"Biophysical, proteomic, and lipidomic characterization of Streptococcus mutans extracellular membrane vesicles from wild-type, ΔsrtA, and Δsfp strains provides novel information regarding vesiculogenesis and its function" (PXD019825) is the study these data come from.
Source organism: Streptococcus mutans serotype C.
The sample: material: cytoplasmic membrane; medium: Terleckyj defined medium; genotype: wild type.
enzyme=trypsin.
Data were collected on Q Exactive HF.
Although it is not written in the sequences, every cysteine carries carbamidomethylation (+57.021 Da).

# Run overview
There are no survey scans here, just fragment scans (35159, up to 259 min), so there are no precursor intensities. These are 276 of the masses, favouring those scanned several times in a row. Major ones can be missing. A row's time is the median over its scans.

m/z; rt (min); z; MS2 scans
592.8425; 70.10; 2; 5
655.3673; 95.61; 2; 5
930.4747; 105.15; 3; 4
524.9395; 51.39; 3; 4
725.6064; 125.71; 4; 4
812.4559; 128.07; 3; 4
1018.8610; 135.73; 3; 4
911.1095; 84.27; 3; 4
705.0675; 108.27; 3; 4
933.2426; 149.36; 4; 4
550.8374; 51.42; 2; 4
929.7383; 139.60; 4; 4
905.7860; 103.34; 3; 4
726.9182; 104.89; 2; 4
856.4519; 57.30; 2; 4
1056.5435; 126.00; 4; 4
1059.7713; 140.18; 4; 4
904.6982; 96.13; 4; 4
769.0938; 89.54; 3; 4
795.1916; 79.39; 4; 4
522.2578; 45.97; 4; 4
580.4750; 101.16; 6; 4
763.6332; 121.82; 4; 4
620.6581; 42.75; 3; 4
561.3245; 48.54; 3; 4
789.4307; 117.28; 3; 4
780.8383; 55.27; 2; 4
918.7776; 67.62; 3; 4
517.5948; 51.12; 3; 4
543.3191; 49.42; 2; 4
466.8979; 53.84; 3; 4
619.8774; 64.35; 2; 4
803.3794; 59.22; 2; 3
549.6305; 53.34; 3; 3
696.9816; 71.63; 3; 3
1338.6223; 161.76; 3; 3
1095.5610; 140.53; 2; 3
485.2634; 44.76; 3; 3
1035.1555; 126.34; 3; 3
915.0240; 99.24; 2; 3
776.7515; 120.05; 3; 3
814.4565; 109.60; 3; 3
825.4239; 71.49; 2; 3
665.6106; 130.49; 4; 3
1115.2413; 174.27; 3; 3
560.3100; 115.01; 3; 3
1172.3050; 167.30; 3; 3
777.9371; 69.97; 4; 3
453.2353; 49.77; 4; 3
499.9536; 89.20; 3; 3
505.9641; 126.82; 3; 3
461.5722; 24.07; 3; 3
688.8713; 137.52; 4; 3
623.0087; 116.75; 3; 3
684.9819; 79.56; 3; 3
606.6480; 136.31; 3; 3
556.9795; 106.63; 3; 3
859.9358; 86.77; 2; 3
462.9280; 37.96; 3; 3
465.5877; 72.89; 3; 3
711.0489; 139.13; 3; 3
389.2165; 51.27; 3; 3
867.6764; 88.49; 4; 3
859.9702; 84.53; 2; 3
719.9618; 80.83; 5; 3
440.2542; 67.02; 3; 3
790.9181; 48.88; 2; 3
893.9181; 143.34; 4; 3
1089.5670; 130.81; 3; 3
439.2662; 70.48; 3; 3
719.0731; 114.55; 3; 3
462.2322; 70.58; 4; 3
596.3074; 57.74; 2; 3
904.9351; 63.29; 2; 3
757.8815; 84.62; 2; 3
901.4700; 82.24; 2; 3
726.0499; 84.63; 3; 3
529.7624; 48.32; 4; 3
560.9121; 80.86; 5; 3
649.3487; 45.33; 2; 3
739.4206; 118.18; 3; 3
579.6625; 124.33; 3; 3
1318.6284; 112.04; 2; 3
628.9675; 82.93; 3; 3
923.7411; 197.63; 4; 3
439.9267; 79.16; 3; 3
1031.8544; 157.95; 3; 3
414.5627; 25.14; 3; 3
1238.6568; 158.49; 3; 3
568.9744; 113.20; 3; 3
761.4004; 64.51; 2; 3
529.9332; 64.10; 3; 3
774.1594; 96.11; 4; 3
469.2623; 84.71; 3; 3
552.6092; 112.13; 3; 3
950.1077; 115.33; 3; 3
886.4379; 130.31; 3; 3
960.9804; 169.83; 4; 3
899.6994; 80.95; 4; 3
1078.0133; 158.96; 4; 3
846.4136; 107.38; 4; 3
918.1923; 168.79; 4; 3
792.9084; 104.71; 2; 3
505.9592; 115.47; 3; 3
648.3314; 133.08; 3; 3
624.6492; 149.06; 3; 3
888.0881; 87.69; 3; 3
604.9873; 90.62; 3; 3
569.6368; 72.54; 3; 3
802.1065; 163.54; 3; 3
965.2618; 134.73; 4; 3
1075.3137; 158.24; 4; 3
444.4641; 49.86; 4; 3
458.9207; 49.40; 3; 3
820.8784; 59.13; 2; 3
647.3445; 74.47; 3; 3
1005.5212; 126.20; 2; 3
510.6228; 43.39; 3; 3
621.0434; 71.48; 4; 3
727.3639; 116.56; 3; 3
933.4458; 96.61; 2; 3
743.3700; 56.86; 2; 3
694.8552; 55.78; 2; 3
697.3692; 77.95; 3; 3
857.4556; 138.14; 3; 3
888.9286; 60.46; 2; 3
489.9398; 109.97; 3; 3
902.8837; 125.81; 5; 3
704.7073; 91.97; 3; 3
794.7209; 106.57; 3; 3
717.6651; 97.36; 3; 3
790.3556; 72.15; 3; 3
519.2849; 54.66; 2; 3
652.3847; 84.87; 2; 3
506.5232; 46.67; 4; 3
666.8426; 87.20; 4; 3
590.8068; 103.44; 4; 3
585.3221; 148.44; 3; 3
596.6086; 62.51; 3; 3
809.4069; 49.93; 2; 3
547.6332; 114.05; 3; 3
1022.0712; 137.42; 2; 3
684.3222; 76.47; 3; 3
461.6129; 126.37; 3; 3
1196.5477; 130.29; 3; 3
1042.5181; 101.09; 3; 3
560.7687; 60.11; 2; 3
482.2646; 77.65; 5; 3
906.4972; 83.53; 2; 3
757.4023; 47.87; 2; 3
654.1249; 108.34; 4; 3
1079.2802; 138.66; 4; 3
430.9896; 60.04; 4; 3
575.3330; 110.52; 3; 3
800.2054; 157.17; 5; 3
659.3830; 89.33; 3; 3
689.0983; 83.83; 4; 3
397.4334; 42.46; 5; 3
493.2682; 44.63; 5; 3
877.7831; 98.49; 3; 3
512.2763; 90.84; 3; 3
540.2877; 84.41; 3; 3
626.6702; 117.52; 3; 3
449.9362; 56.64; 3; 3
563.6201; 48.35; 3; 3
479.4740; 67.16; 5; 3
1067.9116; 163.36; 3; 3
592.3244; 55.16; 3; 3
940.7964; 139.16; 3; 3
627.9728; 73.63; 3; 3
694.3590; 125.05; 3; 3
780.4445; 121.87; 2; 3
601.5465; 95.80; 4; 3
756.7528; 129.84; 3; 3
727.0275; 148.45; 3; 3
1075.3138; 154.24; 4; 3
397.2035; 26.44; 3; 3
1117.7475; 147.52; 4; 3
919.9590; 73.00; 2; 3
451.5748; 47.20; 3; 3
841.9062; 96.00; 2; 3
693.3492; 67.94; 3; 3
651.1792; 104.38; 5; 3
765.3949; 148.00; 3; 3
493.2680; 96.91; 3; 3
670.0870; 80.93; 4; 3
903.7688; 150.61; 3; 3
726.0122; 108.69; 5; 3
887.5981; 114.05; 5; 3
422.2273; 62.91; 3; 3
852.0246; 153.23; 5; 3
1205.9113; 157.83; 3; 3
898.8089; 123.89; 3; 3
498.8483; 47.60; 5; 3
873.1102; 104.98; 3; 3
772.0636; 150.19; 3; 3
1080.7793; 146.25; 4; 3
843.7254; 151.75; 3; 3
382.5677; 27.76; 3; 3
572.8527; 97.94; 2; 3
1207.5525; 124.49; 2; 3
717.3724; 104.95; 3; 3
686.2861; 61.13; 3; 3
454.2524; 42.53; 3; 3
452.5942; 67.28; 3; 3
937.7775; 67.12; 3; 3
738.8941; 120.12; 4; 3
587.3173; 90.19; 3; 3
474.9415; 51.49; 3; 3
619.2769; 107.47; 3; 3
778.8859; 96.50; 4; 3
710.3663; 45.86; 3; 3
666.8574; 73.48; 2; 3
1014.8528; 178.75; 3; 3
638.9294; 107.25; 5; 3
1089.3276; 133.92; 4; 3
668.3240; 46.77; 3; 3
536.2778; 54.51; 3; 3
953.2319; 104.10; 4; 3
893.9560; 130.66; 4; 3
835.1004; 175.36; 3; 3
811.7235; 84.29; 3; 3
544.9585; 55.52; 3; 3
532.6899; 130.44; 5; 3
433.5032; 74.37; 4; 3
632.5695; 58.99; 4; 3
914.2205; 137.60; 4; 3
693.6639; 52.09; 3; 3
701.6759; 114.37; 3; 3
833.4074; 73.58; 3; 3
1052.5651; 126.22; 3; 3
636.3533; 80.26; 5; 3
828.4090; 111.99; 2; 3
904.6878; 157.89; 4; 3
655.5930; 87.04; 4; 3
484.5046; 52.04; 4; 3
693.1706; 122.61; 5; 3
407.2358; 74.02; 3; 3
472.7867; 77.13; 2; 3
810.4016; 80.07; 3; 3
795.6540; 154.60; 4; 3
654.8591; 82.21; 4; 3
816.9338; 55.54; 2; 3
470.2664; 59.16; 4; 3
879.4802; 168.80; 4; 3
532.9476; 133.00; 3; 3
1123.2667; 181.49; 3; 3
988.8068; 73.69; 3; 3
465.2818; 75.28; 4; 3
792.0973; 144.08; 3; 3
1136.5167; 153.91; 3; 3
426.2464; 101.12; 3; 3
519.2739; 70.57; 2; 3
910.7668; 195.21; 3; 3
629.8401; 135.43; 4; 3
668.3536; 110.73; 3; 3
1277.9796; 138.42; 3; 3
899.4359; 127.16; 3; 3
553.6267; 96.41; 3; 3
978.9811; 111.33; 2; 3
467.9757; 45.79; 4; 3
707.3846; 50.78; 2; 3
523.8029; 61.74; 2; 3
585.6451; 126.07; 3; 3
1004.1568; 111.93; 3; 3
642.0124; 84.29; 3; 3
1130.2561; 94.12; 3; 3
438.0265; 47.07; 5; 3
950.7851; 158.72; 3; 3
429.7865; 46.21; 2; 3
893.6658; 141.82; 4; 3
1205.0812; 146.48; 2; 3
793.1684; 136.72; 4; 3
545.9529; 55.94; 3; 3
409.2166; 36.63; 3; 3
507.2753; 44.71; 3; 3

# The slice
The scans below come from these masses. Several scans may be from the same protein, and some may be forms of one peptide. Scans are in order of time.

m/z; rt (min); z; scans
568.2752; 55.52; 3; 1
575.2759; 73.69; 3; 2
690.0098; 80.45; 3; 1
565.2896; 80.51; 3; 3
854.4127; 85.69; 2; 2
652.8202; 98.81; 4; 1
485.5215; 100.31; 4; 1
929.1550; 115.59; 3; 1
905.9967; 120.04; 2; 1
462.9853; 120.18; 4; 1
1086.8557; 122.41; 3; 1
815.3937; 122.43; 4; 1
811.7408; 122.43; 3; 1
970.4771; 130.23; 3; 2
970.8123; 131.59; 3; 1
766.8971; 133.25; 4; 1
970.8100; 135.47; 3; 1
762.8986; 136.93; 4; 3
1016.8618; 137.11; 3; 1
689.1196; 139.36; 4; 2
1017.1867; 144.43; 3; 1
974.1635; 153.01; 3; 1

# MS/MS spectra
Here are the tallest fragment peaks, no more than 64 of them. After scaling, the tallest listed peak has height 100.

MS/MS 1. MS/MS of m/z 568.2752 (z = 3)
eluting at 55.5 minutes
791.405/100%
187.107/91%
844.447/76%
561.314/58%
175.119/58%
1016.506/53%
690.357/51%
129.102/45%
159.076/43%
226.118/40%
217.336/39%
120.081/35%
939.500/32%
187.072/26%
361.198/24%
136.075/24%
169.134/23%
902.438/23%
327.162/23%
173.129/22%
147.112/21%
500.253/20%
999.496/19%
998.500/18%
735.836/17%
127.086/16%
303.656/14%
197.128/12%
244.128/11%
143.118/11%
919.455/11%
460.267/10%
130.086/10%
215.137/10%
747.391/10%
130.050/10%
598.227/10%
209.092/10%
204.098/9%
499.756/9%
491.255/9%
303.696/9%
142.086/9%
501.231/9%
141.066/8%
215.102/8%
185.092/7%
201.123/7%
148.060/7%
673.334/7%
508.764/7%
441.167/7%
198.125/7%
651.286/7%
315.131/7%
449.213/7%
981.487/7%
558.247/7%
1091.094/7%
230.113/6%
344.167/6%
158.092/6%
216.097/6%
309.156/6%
Match: DAQSGVEPQTETVWR [confident, 99%]
Fragment ions: y1 (175.119), y2 (361.198), y3 (460.267), y4 (561.314), y5 (690.357), y6 (791.405), y7 (919.455), y8 (1016.506), y8++ (508.764), b2 (187.072), b3 (315.131), b6 (558.247), y1-NH3 (158.092), y2-NH3 (344.167), y5-NH3 (673.334), y7-NH3 (902.438), y8-H2O (998.500), y8-NH3 (999.496), y8-H2O++ (499.756), y8-NH3++ (500.253), a2 (159.076), int(TV-CO) (173.129), int(PQ-CO) (198.125), int(TV) (201.123), int(QS) (216.097), int(PQ) (226.118), int(QT) (230.113), int(SGV) (244.128)

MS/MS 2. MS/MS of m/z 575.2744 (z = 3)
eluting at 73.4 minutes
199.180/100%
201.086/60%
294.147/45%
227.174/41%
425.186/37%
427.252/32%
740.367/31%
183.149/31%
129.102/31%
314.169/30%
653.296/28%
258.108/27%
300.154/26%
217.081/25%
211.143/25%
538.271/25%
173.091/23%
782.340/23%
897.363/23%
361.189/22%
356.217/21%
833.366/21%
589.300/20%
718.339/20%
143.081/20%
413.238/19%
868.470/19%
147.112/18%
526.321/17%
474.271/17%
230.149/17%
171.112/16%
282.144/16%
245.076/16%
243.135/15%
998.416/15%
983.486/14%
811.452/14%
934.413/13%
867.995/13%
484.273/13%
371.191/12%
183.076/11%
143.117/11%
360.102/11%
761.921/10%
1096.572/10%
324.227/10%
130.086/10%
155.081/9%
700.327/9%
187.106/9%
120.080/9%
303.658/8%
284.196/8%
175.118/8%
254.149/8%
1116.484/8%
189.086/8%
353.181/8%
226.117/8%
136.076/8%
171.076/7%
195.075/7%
Match: LIEAVAETDEDLMM(+15.99)K [probable, 95%]
Fragment ions: y1 (147.112), y2 (294.147), y3 (425.186), y4 (538.271), y5 (653.296), y6 (782.340), y7 (897.363), y8 (998.416), b2 (227.174), b3 (356.217), b4 (427.252), b5 (526.321), y1-H2O (129.102), y1-NH3 (130.086), y2-CH4SO (230.149), y3-CH4SO (361.189), y4-CH4SO (474.271), y5-CH4SO (589.300), y6-CH4SO (718.339), y7-CH4SO (833.366), y8-CH4SO (934.413), a2 (199.180), int(EAV-H2O) (282.144), int(EAV) (300.154), int(IEA) (314.169), int(DED) (360.102), int(EAVA) (371.191), int(IEAV) (413.238)
Looks chimeric with: AADVPIIVAINKIDKPGANPER, 4+, precursor 576.08. Ions: b2 (143.081), y1 (175.118), b3 (258.108), y7 (740.367), y9 (983.486), y10 (1096.572)

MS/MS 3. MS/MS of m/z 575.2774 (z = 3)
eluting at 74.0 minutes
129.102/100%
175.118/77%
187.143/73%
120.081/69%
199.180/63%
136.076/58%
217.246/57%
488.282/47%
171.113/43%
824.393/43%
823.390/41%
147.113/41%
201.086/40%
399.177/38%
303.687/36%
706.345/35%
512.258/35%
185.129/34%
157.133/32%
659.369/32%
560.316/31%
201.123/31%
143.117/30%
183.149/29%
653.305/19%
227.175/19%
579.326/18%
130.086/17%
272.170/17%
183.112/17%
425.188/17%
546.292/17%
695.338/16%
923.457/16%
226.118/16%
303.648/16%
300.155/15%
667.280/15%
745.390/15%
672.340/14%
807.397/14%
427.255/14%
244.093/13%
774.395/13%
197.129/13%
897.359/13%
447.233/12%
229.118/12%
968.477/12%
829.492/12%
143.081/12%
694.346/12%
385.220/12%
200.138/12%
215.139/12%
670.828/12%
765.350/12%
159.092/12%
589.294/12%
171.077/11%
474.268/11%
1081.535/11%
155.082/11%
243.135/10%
Match: LIEAVAETDEDLM(+15.99)MK [possible, 45%] / LIEAVAETDEDLMM(+15.99)K [possible, 45%]
The site of the modification is ambiguous.
Fragment ions, taking the likeliest candidate: y1 (147.113), y3 (425.188), y5 (653.305), y7 (897.359), b2 (227.175), b4 (427.255), y1-H2O (129.102), y1-NH3 (130.086), a2 (199.180)
Looks chimeric with: VREM(+15.99)TLNDGHTFVALDQVEDEFKR, 5+, precursor 573.88. Ions: y1 (175.118), b3 (385.220), y4 (579.326), y5 (694.346), y6 (823.390)

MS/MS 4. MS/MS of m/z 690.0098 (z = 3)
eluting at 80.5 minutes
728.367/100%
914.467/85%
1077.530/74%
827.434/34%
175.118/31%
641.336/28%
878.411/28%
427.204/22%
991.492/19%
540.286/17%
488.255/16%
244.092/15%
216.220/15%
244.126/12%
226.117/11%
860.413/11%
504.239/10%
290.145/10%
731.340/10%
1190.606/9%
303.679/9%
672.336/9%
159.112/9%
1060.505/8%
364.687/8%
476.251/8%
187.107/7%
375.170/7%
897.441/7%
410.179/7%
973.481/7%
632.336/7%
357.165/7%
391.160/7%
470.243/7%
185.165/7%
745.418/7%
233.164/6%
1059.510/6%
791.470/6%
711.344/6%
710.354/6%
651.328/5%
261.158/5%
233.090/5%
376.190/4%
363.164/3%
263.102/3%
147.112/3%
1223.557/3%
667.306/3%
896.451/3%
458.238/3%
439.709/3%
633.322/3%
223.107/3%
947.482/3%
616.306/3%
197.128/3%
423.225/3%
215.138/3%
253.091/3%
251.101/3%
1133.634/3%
Match: MDKIGADFLYSVSTLHDR [confident, 99%]
Fragment ions: y1 (175.118), y2 (290.145), y3 (427.204), y4 (540.286), y5 (641.336), y6 (728.367), y6++ (364.687), y7 (827.434), y8 (914.467), y9 (1077.530), y10 (1190.606), b3 (375.170), b4 (488.255), b6 (616.306), b7 (731.340), b8 (878.411), b8++ (439.709), b9 (991.492), y3-NH3 (410.179), y6-H2O (710.354), y6-NH3 (711.344), y8-H2O (896.451), y8-NH3 (897.441), y9-H2O (1059.510), y9-NH3 (1060.505), b4-H2O (470.243), b9-H2O (973.481), int(SV-CO) (159.112), int(SV) (187.107), int(TL-H2O) (197.128), int(TL) (215.138), int(YS-CO) (223.107), int(YS-H2O) (233.090), int(FL-CO) (233.164), int(GAD) (244.092), int(DK) (244.126), int(YS) (251.101), int(HD) (253.091), int(FL) (261.158), int(DF) (263.102), int(GADF) (391.160)

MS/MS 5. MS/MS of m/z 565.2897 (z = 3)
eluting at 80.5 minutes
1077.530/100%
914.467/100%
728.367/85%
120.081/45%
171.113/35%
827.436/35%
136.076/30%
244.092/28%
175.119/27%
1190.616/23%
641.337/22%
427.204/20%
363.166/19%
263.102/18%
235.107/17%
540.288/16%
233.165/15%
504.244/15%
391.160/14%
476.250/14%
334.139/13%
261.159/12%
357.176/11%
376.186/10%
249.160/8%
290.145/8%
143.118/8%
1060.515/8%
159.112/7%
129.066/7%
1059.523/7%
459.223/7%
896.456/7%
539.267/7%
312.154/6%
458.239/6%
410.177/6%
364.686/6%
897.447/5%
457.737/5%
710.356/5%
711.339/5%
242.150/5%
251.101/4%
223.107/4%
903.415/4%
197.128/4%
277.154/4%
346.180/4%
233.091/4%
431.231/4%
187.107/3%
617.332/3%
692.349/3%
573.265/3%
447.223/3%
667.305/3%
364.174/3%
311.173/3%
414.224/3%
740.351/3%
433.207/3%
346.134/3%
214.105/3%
Relative to scan 4, this peptide measures about 374.16 Da lighter. Recurring here: scan 4's y4, y5, y6, y6++, y7, y8, y9 and y10. Moved by the same mass: scan 4's b6 to 242.150 (b3 here), b7 to 357.176 (b4 here), b8 to 504.244 (b5 here), b9 to 617.332 (b6 here).
Match: IGADFLYSVSTLHDR [confident, 99%]
Fragment ions: y1 (175.119), y2 (290.145), y3 (427.204), y3++ (214.105), y4 (540.288), y5 (641.337), y6 (728.367), y6++ (364.686), y7 (827.436), y7++ (414.224), y8 (914.467), y8++ (457.737), y9 (1077.530), y9++ (539.267), y10 (1190.616), b2 (171.113), b3 (242.150), b4 (357.176), b5 (504.244), b6 (617.332), y3-NH3 (410.177), y6-H2O (710.356), y6-NH3 (711.339), y8-H2O (896.456), y8-NH3 (897.447), y9-H2O (1059.523), a2 (143.118), a5 (476.250), int(GA) (129.066), int(SV-CO) (159.112), int(SV) (187.107), int(YS-CO) (223.107), int(YS-H2O) (233.091), int(FL-CO) (233.165), int(DF-CO) (235.107), int(GAD) (244.092), int(LY-CO) (249.160), int(YS) (251.101), int(FL) (261.159), int(DF) (263.102), int(LY) (277.154), int(ADF) (334.139), int(DFL) (376.186), int(GADF) (391.160), int(ADFL) (447.223), imm. F (120.081), imm. Y (136.076), y8++ iso1 (458.239)

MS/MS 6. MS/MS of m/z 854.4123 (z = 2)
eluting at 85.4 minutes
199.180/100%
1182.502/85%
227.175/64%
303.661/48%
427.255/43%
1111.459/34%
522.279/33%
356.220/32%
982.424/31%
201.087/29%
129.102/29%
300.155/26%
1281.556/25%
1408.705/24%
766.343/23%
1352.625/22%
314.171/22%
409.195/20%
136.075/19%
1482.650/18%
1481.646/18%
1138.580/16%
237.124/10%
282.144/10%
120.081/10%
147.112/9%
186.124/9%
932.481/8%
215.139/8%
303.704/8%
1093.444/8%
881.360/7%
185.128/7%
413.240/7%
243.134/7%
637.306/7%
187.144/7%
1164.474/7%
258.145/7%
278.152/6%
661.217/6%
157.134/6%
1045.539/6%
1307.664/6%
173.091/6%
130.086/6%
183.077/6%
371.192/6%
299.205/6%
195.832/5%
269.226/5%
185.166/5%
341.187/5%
Relative to scan 2, this peptide measures about 15.99 Da lighter. Shared peaks include that scan's b2, b3, b4 and y1. Moved by the same mass: that scan's y2 to 278.152, y3 to 409.195, y4 to 522.279, y5 to 637.306, y6 to 766.343.
Match: LIEAVAETDEDLMMK [confident, 99%]
Fragment ions: y1 (147.112), y2 (278.152), y3 (409.195), y4 (522.279), y5 (637.306), y6 (766.343), y7 (881.360), y8 (982.424), y9 (1111.459), y10 (1182.502), y11 (1281.556), y12 (1352.625), y13 (1481.646), b2 (227.175), b3 (356.220), b4 (427.255), y1-H2O (129.102), y1-NH3 (130.086), y9-H2O (1093.444), y10-H2O (1164.474), a2 (199.180), int(EA-CO) (173.091), int(EA-H2O) (183.077), int(EA) (201.087), int(IE-CO) (215.139), int(IE) (243.134), int(EAV-H2O) (282.144), int(EAV) (300.155), int(IEA) (314.171), int(EAVA) (371.192), int(IEAV) (413.240), y13 iso1 (1482.650)

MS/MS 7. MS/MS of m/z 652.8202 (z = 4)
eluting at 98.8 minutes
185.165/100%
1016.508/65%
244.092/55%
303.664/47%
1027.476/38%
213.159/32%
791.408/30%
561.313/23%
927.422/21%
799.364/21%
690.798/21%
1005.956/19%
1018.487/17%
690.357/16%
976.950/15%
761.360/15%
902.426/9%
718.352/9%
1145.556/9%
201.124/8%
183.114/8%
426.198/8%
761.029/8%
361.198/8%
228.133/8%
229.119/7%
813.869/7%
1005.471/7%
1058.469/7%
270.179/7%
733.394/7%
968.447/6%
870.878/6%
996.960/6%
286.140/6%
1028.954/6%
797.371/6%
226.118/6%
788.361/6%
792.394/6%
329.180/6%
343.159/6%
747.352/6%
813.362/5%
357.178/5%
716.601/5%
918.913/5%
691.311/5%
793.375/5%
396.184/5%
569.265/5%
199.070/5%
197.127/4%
Match: VLDGAVTVLDAQSGVEPQTETVWR with a calcium ion in place of two protons (+37.947 Da); the site is not settled [possible, 40%]
Fragment ions: y2 (361.198), y4 (561.313), y5 (690.357), y6 (791.408), y8 (1016.508), y9 (1145.556), y15++ (870.878), y16++ (927.422), y17++ (976.950), y18++ (1027.476), b2 (213.159), y7-NH3 (902.426), y16-NH3++ (918.913), y17-NH3++ (968.447), a2 (185.165), int(VT-H2O) (183.114), int(VT) (201.124), int(PQ) (226.118), int(GAV) (228.133), int(LD) (229.119), int(DGA) (244.092), int(LDG) (286.140), int(GAVT) (329.180), int(DGAV) (343.159), int(LDGA) (357.178)

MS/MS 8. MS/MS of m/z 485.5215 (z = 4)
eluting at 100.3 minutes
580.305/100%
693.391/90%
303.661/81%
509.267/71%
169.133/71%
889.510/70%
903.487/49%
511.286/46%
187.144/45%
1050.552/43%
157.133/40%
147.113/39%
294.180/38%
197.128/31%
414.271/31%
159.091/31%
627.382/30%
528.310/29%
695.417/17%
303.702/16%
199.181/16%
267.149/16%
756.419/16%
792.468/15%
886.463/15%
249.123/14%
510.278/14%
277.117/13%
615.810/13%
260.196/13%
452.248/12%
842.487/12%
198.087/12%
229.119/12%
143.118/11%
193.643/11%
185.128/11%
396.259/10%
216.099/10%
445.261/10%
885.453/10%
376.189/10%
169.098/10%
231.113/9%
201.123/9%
Match: KATINVEFFPVLAGSAFK [confident, 99%]
Fragment ions: y1 (147.113), y2 (294.180), y4 (452.248), y5 (509.267), y6 (580.305), y7 (693.391), y8 (792.468), y9 (889.510), y9++ (445.261), b4 (414.271), b5 (528.310), b6 (627.382), b7 (756.419), b8 (903.487), b9 (1050.552), y10-NH3++ (510.278), b4-H2O (396.259), b5-NH3 (511.286), b8-NH3 (886.463), int(LA-CO) (157.133), int(PV-CO) (169.133), int(LA) (185.128), int(PV) (197.128), int(VE-CO) (201.123), int(VE) (229.119), int(EF-CO) (249.123), int(EF) (277.117)

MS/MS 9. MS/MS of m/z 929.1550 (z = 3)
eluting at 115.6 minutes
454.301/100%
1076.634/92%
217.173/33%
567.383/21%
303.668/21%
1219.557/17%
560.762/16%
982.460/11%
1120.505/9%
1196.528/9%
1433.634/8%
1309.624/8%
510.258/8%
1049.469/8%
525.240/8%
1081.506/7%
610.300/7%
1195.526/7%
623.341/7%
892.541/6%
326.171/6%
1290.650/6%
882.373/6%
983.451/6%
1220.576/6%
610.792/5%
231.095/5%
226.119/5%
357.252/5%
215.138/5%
Match: NKGVQM(+15.99)M(+15.99)LDAVVDYLPSPLDIPPIK [probable, 90%]
Fragment ions: y3 (357.252), y4 (454.301), y5 (567.383), y8 (892.541), y10 (1076.634), b9 (1049.469), b9++ (525.240), b10 (1120.505), b10++ (560.762), b11++ (610.300), b2-NH3 (226.119), b5-NH3 (510.258), int(PLD) (326.171), int(PSPLDI) (623.341)

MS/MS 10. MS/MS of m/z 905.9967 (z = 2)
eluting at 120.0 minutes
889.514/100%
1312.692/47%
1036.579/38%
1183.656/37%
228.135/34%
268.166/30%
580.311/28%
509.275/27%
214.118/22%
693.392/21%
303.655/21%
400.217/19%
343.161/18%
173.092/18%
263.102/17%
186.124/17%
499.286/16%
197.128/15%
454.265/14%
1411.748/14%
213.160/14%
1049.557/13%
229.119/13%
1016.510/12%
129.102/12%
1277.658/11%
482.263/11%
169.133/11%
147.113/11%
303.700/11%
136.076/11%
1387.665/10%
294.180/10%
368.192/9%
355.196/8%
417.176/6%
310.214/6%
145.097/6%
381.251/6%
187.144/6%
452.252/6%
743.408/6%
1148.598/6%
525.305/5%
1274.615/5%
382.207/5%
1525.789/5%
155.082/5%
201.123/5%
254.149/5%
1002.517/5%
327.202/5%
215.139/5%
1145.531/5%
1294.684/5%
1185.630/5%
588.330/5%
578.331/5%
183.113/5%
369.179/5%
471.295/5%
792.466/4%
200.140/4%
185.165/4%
Relative to scan 8, this peptide measures about 128.08 Da lighter. The peaks in common include that scan's y1, y2, y4, y5, y6, y7, y8 and y9.
Match: ATINVEFFPVLAGSAFK [probable, 90%]
Fragment ions: y1 (147.113), y2 (294.180), y4 (452.252), y5 (509.275), y6 (580.311), y7 (693.392), y8 (792.466), y9 (889.514), y10 (1036.579), y11 (1183.656), y12 (1312.692), y13 (1411.748), y14 (1525.789), b2 (173.092), b4 (400.217), b5 (499.286), y1-H2O (129.102), y12-H2O (1294.684), b2-H2O (155.082), b3-H2O (268.166), b4-H2O (382.207), b5-NH3 (482.263), a2 (145.097), a5 (471.295), int(PV-CO) (169.133), int(VL-CO) (185.165), int(NV-CO) (186.124), int(TI-CO) (187.144), int(PV) (197.128), int(IN-CO) (200.140), int(VE-CO) (201.123), int(VL) (213.160), int(NV) (214.118), int(TI) (215.139), int(IN) (228.135), int(VE) (229.119), int(PVL) (310.214), int(INV) (327.202), int(NVE) (343.161), int(PVLA) (381.251), int(PVLAGS) (525.305)

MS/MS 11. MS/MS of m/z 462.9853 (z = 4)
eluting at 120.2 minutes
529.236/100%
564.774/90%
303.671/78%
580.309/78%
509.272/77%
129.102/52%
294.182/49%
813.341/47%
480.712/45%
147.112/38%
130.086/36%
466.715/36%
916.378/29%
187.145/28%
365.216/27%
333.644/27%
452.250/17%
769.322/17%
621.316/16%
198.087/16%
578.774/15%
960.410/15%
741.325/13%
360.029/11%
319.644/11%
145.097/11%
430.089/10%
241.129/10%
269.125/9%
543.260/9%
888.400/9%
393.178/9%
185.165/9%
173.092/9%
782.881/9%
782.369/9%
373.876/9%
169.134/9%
Against scan 10, this peptide measures about 37.93 Da heavier. Shared peaks include that scan's b2, y1, y2, y4, y5 and y6.
Match: ATINVEFFPVLAGSAFK, carrying a calcium ion in place of two protons (+37.947 Da) at an undetermined site [probable, 90%]
Fragment ions: y1 (147.112), y2 (294.182), y3 (365.216), y4 (452.250), y5 (509.272), y6 (580.309), y14++ (782.369), b2 (173.092), b7 (813.341), b8 (960.410), y1-H2O (129.102), y1-NH3 (130.086), a2 (145.097)

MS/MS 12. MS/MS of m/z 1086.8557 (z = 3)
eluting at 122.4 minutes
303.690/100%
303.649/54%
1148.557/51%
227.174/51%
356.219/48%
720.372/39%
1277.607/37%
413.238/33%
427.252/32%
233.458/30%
Match: LIEAVAETDEDLMM(+15.99)KYLEGEEITETELK [unlikely, 30%] / LIEAVAETDEDLM(+15.99)MKYLEGEEITETELK [unlikely, 30%]
The site of the modification is ambiguous.
Fragment ions, taking the likeliest candidate: y6 (720.372), y10 (1148.557), y11 (1277.607), b2 (227.174), b3 (356.219), b4 (427.252), int(IEAV) (413.238)

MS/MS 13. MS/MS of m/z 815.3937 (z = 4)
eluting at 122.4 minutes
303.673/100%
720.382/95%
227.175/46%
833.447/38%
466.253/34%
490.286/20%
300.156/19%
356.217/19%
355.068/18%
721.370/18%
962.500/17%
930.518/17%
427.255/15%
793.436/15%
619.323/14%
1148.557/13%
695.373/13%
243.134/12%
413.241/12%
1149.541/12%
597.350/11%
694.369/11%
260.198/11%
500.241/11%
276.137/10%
Match: LIEAVAETDEDLM(+15.99)MKYLEGEEITETELK [possible, 45%] / LIEAVAETDEDLMM(+15.99)KYLEGEEITETELK [possible, 45%]
The site of the modification is ambiguous.
Fragment ions, taking the likeliest candidate: y2 (260.198), y4 (490.286), y5 (619.323), y6 (720.382), y7 (833.447), y8 (962.500), y10 (1148.557), b2 (227.175), b3 (356.217), b4 (427.255), b6 (597.350), int(IE) (243.134), int(EAV) (300.156), int(IEAV) (413.241)

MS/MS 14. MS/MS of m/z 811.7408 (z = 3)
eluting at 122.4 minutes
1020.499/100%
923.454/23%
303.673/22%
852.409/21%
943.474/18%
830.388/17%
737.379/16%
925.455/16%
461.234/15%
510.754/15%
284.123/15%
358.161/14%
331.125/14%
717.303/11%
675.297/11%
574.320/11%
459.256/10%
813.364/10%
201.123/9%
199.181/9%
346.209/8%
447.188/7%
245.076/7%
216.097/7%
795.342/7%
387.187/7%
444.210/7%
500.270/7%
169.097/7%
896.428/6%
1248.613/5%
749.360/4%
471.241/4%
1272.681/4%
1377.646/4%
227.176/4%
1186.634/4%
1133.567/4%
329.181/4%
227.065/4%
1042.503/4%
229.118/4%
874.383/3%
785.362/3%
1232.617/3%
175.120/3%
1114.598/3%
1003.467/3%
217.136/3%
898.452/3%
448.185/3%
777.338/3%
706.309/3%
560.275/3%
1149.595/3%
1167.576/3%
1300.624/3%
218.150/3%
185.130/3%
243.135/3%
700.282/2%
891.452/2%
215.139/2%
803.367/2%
Match: TNDLGTDILIEDIPADYLDQAK [confident, 99%]
Fragment ions: y2 (218.150), y3 (346.209), y4 (461.234), y5 (574.320), y6 (737.379), y7 (852.409), y8 (923.454), y9 (1020.499), y9++ (510.754), y10 (1133.567), y11 (1248.613), y12 (1377.646), b2 (216.097), b3 (331.125), b4 (444.210), b7 (717.303), b8 (830.388), b9 (943.474), b12 (1300.624), y2-NH3 (201.123), y3-NH3 (329.181), y9-NH3 (1003.467), b7-NH3 (700.282), b8-NH3 (813.364), b9-H2O (925.455), b11-H2O (1167.576), int(PA) (169.097), int(IL-CO) (199.181), int(IE-CO) (215.139), int(ED-H2O) (227.065), int(IL) (227.176), int(DL) (229.118), int(IE) (243.135), int(ED) (245.076), int(PAD) (284.123), int(IED) (358.161), int(DLGT) (387.187), int(PADY) (447.188), int(LIED) (471.241), int(PADYL) (560.275), int(PADYLD) (675.297)

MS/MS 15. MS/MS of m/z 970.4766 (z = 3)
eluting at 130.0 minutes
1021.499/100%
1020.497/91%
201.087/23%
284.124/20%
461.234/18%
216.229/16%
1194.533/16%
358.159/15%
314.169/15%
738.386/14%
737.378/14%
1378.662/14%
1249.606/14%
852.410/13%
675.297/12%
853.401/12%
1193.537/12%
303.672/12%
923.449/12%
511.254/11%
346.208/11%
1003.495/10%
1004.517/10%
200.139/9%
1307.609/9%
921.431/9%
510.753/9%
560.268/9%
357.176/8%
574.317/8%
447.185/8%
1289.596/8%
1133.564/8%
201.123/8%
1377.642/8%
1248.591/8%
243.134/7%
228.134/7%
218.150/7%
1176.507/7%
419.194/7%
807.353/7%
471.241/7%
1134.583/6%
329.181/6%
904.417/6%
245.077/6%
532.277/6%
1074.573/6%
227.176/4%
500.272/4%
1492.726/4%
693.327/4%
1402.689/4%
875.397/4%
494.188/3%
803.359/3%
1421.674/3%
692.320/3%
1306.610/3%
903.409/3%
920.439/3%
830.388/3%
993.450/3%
Against scan 14, this peptide measures about 476.21 Da heavier. Recurring here: scan 14's y6, y7, y8, y9, y9++, y10, y11 and y12. Shifted by that mass: scan 14's b2 to 692.320 (b6 here), b4 to 920.439 (b8 here), b7 to 1193.537 (b11 here), b8 to 1306.610 (b12 here).
Match: AEIYTNDLGTDILIEDIPADYLDQAK [probable, 90%]
Fragment ions: y2 (218.150), y3 (346.208), y4 (461.234), y5 (574.317), y6 (737.378), y7 (852.410), y8 (923.449), y9 (1020.497), y9++ (510.753), y10 (1133.564), y11 (1248.591), y12 (1377.642), b2 (201.087), b3 (314.169), b6 (692.320), b7 (807.353), b8 (920.439), b11 (1193.537), b12 (1306.610), y2-H2O (200.139), y2-NH3 (201.123), y3-NH3 (329.181), b5-H2O (560.268), b6-NH3 (675.297), b8-NH3 (903.409), b11-NH3 (1176.507), b12-NH3 (1289.596), b13-NH3 (1402.689), int(IL) (227.176), int(EI) (243.134), int(ED) (245.077), int(PAD) (284.124), int(LDQ) (357.176), int(IED) (358.159), int(PADY) (447.185), int(LIED) (471.241), int(YTND) (494.188), y9++ iso1 (511.254), y9 iso1 (1021.499), b11 iso1 (1194.533)

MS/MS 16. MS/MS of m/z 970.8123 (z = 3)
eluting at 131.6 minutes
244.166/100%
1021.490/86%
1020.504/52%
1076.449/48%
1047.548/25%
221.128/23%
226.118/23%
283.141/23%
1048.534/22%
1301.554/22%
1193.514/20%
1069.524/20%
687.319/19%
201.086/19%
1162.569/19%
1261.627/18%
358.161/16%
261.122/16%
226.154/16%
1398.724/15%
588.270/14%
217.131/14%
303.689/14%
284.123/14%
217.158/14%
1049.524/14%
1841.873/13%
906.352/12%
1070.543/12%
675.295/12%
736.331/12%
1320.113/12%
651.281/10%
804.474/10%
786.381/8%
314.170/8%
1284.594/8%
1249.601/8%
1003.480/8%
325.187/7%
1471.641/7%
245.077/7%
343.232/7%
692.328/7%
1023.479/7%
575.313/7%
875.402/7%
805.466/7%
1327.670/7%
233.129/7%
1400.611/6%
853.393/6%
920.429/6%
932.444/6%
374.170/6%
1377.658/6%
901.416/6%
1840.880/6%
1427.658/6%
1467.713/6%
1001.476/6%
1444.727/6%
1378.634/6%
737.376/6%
Relative to scan 15, this peptide measures about 1.01 Da heavier. Recurring here: that scan's b2, b3, b6, b8 and b11. Moved by the same mass: scan 15's y5 to 575.313, y9 to 1021.490, y11 to 1249.601, y12 to 1378.634.
Match: AEIYTNDLGTDILIEDIPADYLDQ(+0.98)AK [possible, 60%]
Fragment ions: y5 (575.313), y7 (853.393), y9 (1021.490), y11 (1249.601), y12 (1378.634), b2 (201.086), b3 (314.170), b6 (692.328), b8 (920.429), b11 (1193.514), y9-H2O (1003.480), b6-NH3 (675.295)

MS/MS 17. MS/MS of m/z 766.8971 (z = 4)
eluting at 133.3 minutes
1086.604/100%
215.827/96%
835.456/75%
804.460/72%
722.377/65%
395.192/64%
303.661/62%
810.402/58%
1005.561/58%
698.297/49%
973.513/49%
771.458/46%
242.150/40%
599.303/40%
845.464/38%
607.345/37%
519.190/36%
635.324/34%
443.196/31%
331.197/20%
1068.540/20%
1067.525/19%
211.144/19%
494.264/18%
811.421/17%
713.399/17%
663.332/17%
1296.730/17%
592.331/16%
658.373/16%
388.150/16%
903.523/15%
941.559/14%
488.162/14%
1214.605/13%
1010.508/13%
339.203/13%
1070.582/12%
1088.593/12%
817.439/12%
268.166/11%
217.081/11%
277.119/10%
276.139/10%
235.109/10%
Match: LQANAHPIQLPIGAEDDFEGIIDLVTM(+15.99)K [probable, 90%]
Fragment ions: y3 (395.192), y4 (494.264), y5 (607.345), y6 (722.377), y7 (835.456), y9 (1005.561), b2 (242.150), b6 (635.324), b8 (845.464), b9 (973.513), b10 (1086.604), b11++ (592.331), b12 (1296.730), y2-H2O (276.139), y2-NH3 (277.119), y3-CH4SO (331.197), y6-CH4SO (658.373), y7-CH4SO (771.458), y7-H2O (817.439), y9-CH4SO (941.559), int(PI) (211.144), int(PIG) (268.166), int(PIQ) (339.203)

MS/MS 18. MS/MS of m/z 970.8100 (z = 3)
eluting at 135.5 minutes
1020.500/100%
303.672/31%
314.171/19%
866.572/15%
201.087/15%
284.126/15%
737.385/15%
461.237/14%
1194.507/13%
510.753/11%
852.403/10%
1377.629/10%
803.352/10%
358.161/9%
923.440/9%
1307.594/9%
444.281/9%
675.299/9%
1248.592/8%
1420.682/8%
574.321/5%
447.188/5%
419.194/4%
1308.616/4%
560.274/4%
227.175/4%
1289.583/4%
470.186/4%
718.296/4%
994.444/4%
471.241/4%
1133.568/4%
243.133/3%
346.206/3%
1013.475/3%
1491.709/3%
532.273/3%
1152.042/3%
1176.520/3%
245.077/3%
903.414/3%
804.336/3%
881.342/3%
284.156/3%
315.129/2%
Compared with scan 15, this peptide measures about 1.00 Da heavier. The peaks in common include that scan's y6, y7, y8, y9, y9++, y10, y11 and y12. Moved by the same mass: that scan's b12 to 1307.594.
Match: AEIYTN(+0.98)DLGTDILIEDIPADYLDQAK [probable, 95%]
Fragment ions: y3 (346.206), y4 (461.237), y5 (574.321), y6 (737.385), y7 (852.403), y8 (923.440), y9 (1020.500), y9++ (510.753), y10 (1133.568), y11 (1248.592), y12 (1377.629), b2 (201.087), b3 (314.171), b11 (1194.507), b12 (1307.594), b13 (1420.682), b5-H2O (560.274), b6-H2O (675.299), b8-H2O (903.414), b11-H2O (1176.520), b12-H2O (1289.583), int(IL) (227.175), int(EI) (243.133), int(ED) (245.077), int(DQA) (315.129), int(IED) (358.161), int(PADY) (447.188), int(LIED) (471.241)

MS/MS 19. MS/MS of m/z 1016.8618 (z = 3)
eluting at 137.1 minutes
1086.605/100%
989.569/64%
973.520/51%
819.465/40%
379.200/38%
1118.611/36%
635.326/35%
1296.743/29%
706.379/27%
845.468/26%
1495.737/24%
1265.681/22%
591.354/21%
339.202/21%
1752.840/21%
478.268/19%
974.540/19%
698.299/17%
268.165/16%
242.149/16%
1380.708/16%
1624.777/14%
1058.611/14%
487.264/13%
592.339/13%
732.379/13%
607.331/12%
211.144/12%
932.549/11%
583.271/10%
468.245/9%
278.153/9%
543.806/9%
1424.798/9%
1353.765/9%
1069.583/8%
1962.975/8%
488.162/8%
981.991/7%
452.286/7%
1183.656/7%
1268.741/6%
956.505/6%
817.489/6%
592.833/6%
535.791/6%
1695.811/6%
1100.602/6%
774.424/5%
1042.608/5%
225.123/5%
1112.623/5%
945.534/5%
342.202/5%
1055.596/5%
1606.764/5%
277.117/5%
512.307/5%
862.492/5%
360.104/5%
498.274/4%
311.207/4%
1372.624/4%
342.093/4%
Against scan 17, the neutral mass is about 16.00 Da lighter. Recurring here: that scan's b2, b6, b8, b9, b10 and b12. Moved by the same mass: scan 17's y3 to 379.200, y4 to 478.268, y5 to 591.354, y6 to 706.379, y7 to 819.465.
Match: LQANAHPIQLPIGAEDDFEGIIDLVTMK [confident, 99%]
Fragment ions: y2 (278.153), y3 (379.200), y4 (478.268), y5 (591.354), y6 (706.379), y7 (819.465), y8 (932.549), y9 (989.569), y10 (1118.611), y11 (1265.681), y12 (1380.708), y13 (1495.737), y14 (1624.777), y15 (1695.811), y16 (1752.840), y18 (1962.975), y18++ (981.991), b2 (242.149), b6 (635.326), b7 (732.379), b8 (845.468), b9 (973.520), b9++ (487.264), b10 (1086.605), b10++ (543.806), b11 (1183.656), b12 (1296.743), b13 (1353.765), b14 (1424.798), y10-H2O (1100.602), y14-H2O (1606.764), b2-NH3 (225.123), b10-NH3 (1069.583), a6 (607.331), a10 (1058.611), a12 (1268.741), int(PI) (211.144), int(PIG) (268.165), int(FE) (277.117), int(PIQ) (339.202), int(EDD-H2O) (342.093), int(IID) (342.202), int(EDD) (360.104), int(PIQL) (452.286), int(PIGAE) (468.245), int(PIGAED) (583.271)

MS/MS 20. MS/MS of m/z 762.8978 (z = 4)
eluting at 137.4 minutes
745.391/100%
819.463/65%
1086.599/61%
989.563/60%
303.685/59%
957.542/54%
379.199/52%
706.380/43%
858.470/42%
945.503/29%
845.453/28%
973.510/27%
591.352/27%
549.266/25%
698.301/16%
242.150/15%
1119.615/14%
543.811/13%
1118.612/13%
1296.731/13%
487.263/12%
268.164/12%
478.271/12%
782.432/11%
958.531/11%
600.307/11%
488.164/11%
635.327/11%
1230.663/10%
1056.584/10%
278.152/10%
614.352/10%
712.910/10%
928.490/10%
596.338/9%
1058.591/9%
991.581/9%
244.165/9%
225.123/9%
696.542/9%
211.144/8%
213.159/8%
Same neutral mass as scan 19, in a different charge state and at about the same time. The peaks in common include that scan's y2, y3, y4, y5, y6, y7, y9 and y10.
Match: LQANAHPIQLPIGAEDDFEGIIDLVTMK [confident, 99%]
Fragment ions: y2 (278.152), y3 (379.199), y4 (478.271), y5 (591.352), y6 (706.380), y7 (819.463), y9 (989.563), y10 (1118.612), b2 (242.150), b6 (635.327), b8 (845.453), b9 (973.510), b9++ (487.263), b10 (1086.599), b10++ (543.811), b12 (1296.731), b14++ (712.910), b2-NH3 (225.123), int(PI) (211.144), int(LV) (213.159), int(PIG) (268.164), y10 iso1 (1119.615)

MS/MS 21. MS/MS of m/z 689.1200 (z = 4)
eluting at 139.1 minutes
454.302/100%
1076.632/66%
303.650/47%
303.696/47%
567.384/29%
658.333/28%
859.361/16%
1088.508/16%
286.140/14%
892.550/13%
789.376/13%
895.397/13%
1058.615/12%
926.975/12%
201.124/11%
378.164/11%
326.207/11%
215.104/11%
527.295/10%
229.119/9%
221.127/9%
Against scan 9, the neutral mass is about 31.99 Da lighter. Recurring here: scan 9's y4, y5, y8 and y10. Shifted by that mass: scan 9's b10 to 1088.508.
Match: NKGVQMMLDAVVDYLPSPLDIPPIK [probable, 90%]
Fragment ions: y4 (454.302), y5 (567.384), y8 (892.550), y10 (1076.632), b5 (527.295), b6 (658.333), b7 (789.376), b10 (1088.508), y10-H2O (1058.615), int(LD-CO) (201.124), int(VD) (215.104), int(LD) (229.119), int(DAV) (286.140), int(VDY) (378.164)

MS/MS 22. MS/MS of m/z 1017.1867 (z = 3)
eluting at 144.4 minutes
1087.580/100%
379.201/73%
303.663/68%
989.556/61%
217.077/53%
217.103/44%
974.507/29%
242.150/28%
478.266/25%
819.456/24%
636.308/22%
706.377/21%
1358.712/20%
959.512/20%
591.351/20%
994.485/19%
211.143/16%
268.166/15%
Compared with scan 19, the neutral mass is about 0.97 Da heavier. The peaks in common include that scan's b2, y3, y4, y5, y6, y7 and y9. Moved by the same mass: that scan's b6 to 636.308, b9 to 974.507, b10 to 1087.580.
Match: LQAN(+0.98)AHPIQLPIGAEDDFEGIIDLVTMK [likely, 80%]
Fragment ions: y3 (379.201), y4 (478.266), y5 (591.351), y6 (706.377), y7 (819.456), y9 (989.556), b2 (242.150), b6 (636.308), b9 (974.507), b10 (1087.580), int(PI) (211.143), int(PIG) (268.166)

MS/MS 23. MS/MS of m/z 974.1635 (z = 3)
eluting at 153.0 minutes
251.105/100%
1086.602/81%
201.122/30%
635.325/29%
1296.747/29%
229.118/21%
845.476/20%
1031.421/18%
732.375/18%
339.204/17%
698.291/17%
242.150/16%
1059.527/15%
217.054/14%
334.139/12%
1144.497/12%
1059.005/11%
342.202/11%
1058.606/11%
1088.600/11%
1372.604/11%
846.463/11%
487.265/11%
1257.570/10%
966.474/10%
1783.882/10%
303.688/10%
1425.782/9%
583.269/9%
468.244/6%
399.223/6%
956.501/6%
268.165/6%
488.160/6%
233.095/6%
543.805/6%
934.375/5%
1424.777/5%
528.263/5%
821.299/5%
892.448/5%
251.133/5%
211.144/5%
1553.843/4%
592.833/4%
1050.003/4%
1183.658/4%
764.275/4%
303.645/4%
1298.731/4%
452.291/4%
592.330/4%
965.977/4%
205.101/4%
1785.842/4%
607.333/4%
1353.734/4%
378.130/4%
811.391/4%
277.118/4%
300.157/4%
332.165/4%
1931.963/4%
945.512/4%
Against scan 20, this peptide measures about 128.09 Da lighter. The peaks in common include scan 20's b2, b6, b9++, b10, b10++ and b12. Moved by the same mass: that scan's y3 to 251.105 (y2 here).
Match: LQANAHPIQLPIGAEDDFEGIIDLVTM [confident, 99%]
Fragment ions: y2 (251.105), b2 (242.150), b6 (635.325), b7 (732.375), b9++ (487.265), b10 (1086.602), b10++ (543.805), b11 (1183.658), b11++ (592.330), b12 (1296.747), b14 (1424.777), b15 (1553.843), b17 (1783.882), b17++ (892.448), b18++ (965.977), b20++ (1059.005), y2-H2O (233.095), y3-H2O (332.165), b9-NH3 (956.501), b20-H2O++ (1050.003), a6 (607.333), a10 (1058.606), int(VT) (201.122), int(PI) (211.144), int(ID) (229.118), int(PIG) (268.165), int(FE) (277.118), int(EGI) (300.157), int(FEG) (334.139), int(PIQ) (339.204), int(IID) (342.202), int(DDF) (378.130), int(GIID) (399.223), int(PIGAE) (468.244), int(PIGAED) (583.269), b11++ iso1 (592.833)

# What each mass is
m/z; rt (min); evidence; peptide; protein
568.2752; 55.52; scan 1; DAQSGVEPQTETVWR; fusA
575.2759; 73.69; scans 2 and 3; LIEAVAETDEDLMM(+15.99)K; fusA
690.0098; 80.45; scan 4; MDKIGADFLYSVSTLHDR; fusA
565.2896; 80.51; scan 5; IGADFLYSVSTLHDR; fusA
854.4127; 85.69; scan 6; LIEAVAETDEDLMMK; fusA
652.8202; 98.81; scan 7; VLDGAVTVLDAQSGVEPQTETVWR + a calcium ion in place of two protons (+37.947 Da) (site open) (only a guess); fusA, if the peptide is right
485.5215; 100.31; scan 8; KATINVEFFPVLAGSAFK; fusA
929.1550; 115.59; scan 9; NKGVQM(+15.99)M(+15.99)LDAVVDYLPSPLDIPPIK; fusA
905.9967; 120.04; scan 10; ATINVEFFPVLAGSAFK; fusA
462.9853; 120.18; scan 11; ATINVEFFPVLAGSAFK + a calcium ion in place of two protons (+37.947 Da) (site open); fusA
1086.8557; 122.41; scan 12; LIEAVAETDEDLMM(+15.99)KYLEGEEITETELK (only a guess); fusA, if the peptide is right
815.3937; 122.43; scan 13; LIEAVAETDEDLM(+15.99)MKYLEGEEITETELK (site uncertain); fusA
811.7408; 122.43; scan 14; TNDLGTDILIEDIPADYLDQAK; fusA
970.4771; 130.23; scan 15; AEIYTNDLGTDILIEDIPADYLDQAK; fusA
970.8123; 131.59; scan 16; AEIYTNDLGTDILIEDIPADYLDQ(+0.98)AK (uncertain); fusA, if the peptide is right
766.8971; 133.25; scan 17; LQANAHPIQLPIGAEDDFEGIIDLVTM(+15.99)K; fusA
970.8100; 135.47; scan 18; AEIYTN(+0.98)DLGTDILIEDIPADYLDQAK; fusA
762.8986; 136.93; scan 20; LQANAHPIQLPIGAEDDFEGIIDLVTMK; fusA
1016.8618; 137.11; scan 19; LQANAHPIQLPIGAEDDFEGIIDLVTMK; fusA
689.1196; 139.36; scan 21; NKGVQMMLDAVVDYLPSPLDIPPIK; fusA
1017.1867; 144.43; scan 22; LQAN(+0.98)AHPIQLPIGAEDDFEGIIDLVTMK (uncertain); fusA, if the peptide is right
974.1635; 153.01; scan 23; LQANAHPIQLPIGAEDDFEGIIDLVTM; fusA

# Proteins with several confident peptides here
- Scans 1, 2, 3, 4, 5, 6, 8, 9, 10, 11, 13, 14, 15, 17, 18, 19, 20, 21 and 23: 12 peptides of Elongation factor G (fusA, Q8DVV4). These scans cover residues 107-121, 137-208, 214-241 and 246-288 of its 693 residues. Scans 7, 12, 16 and 22 may belong here too.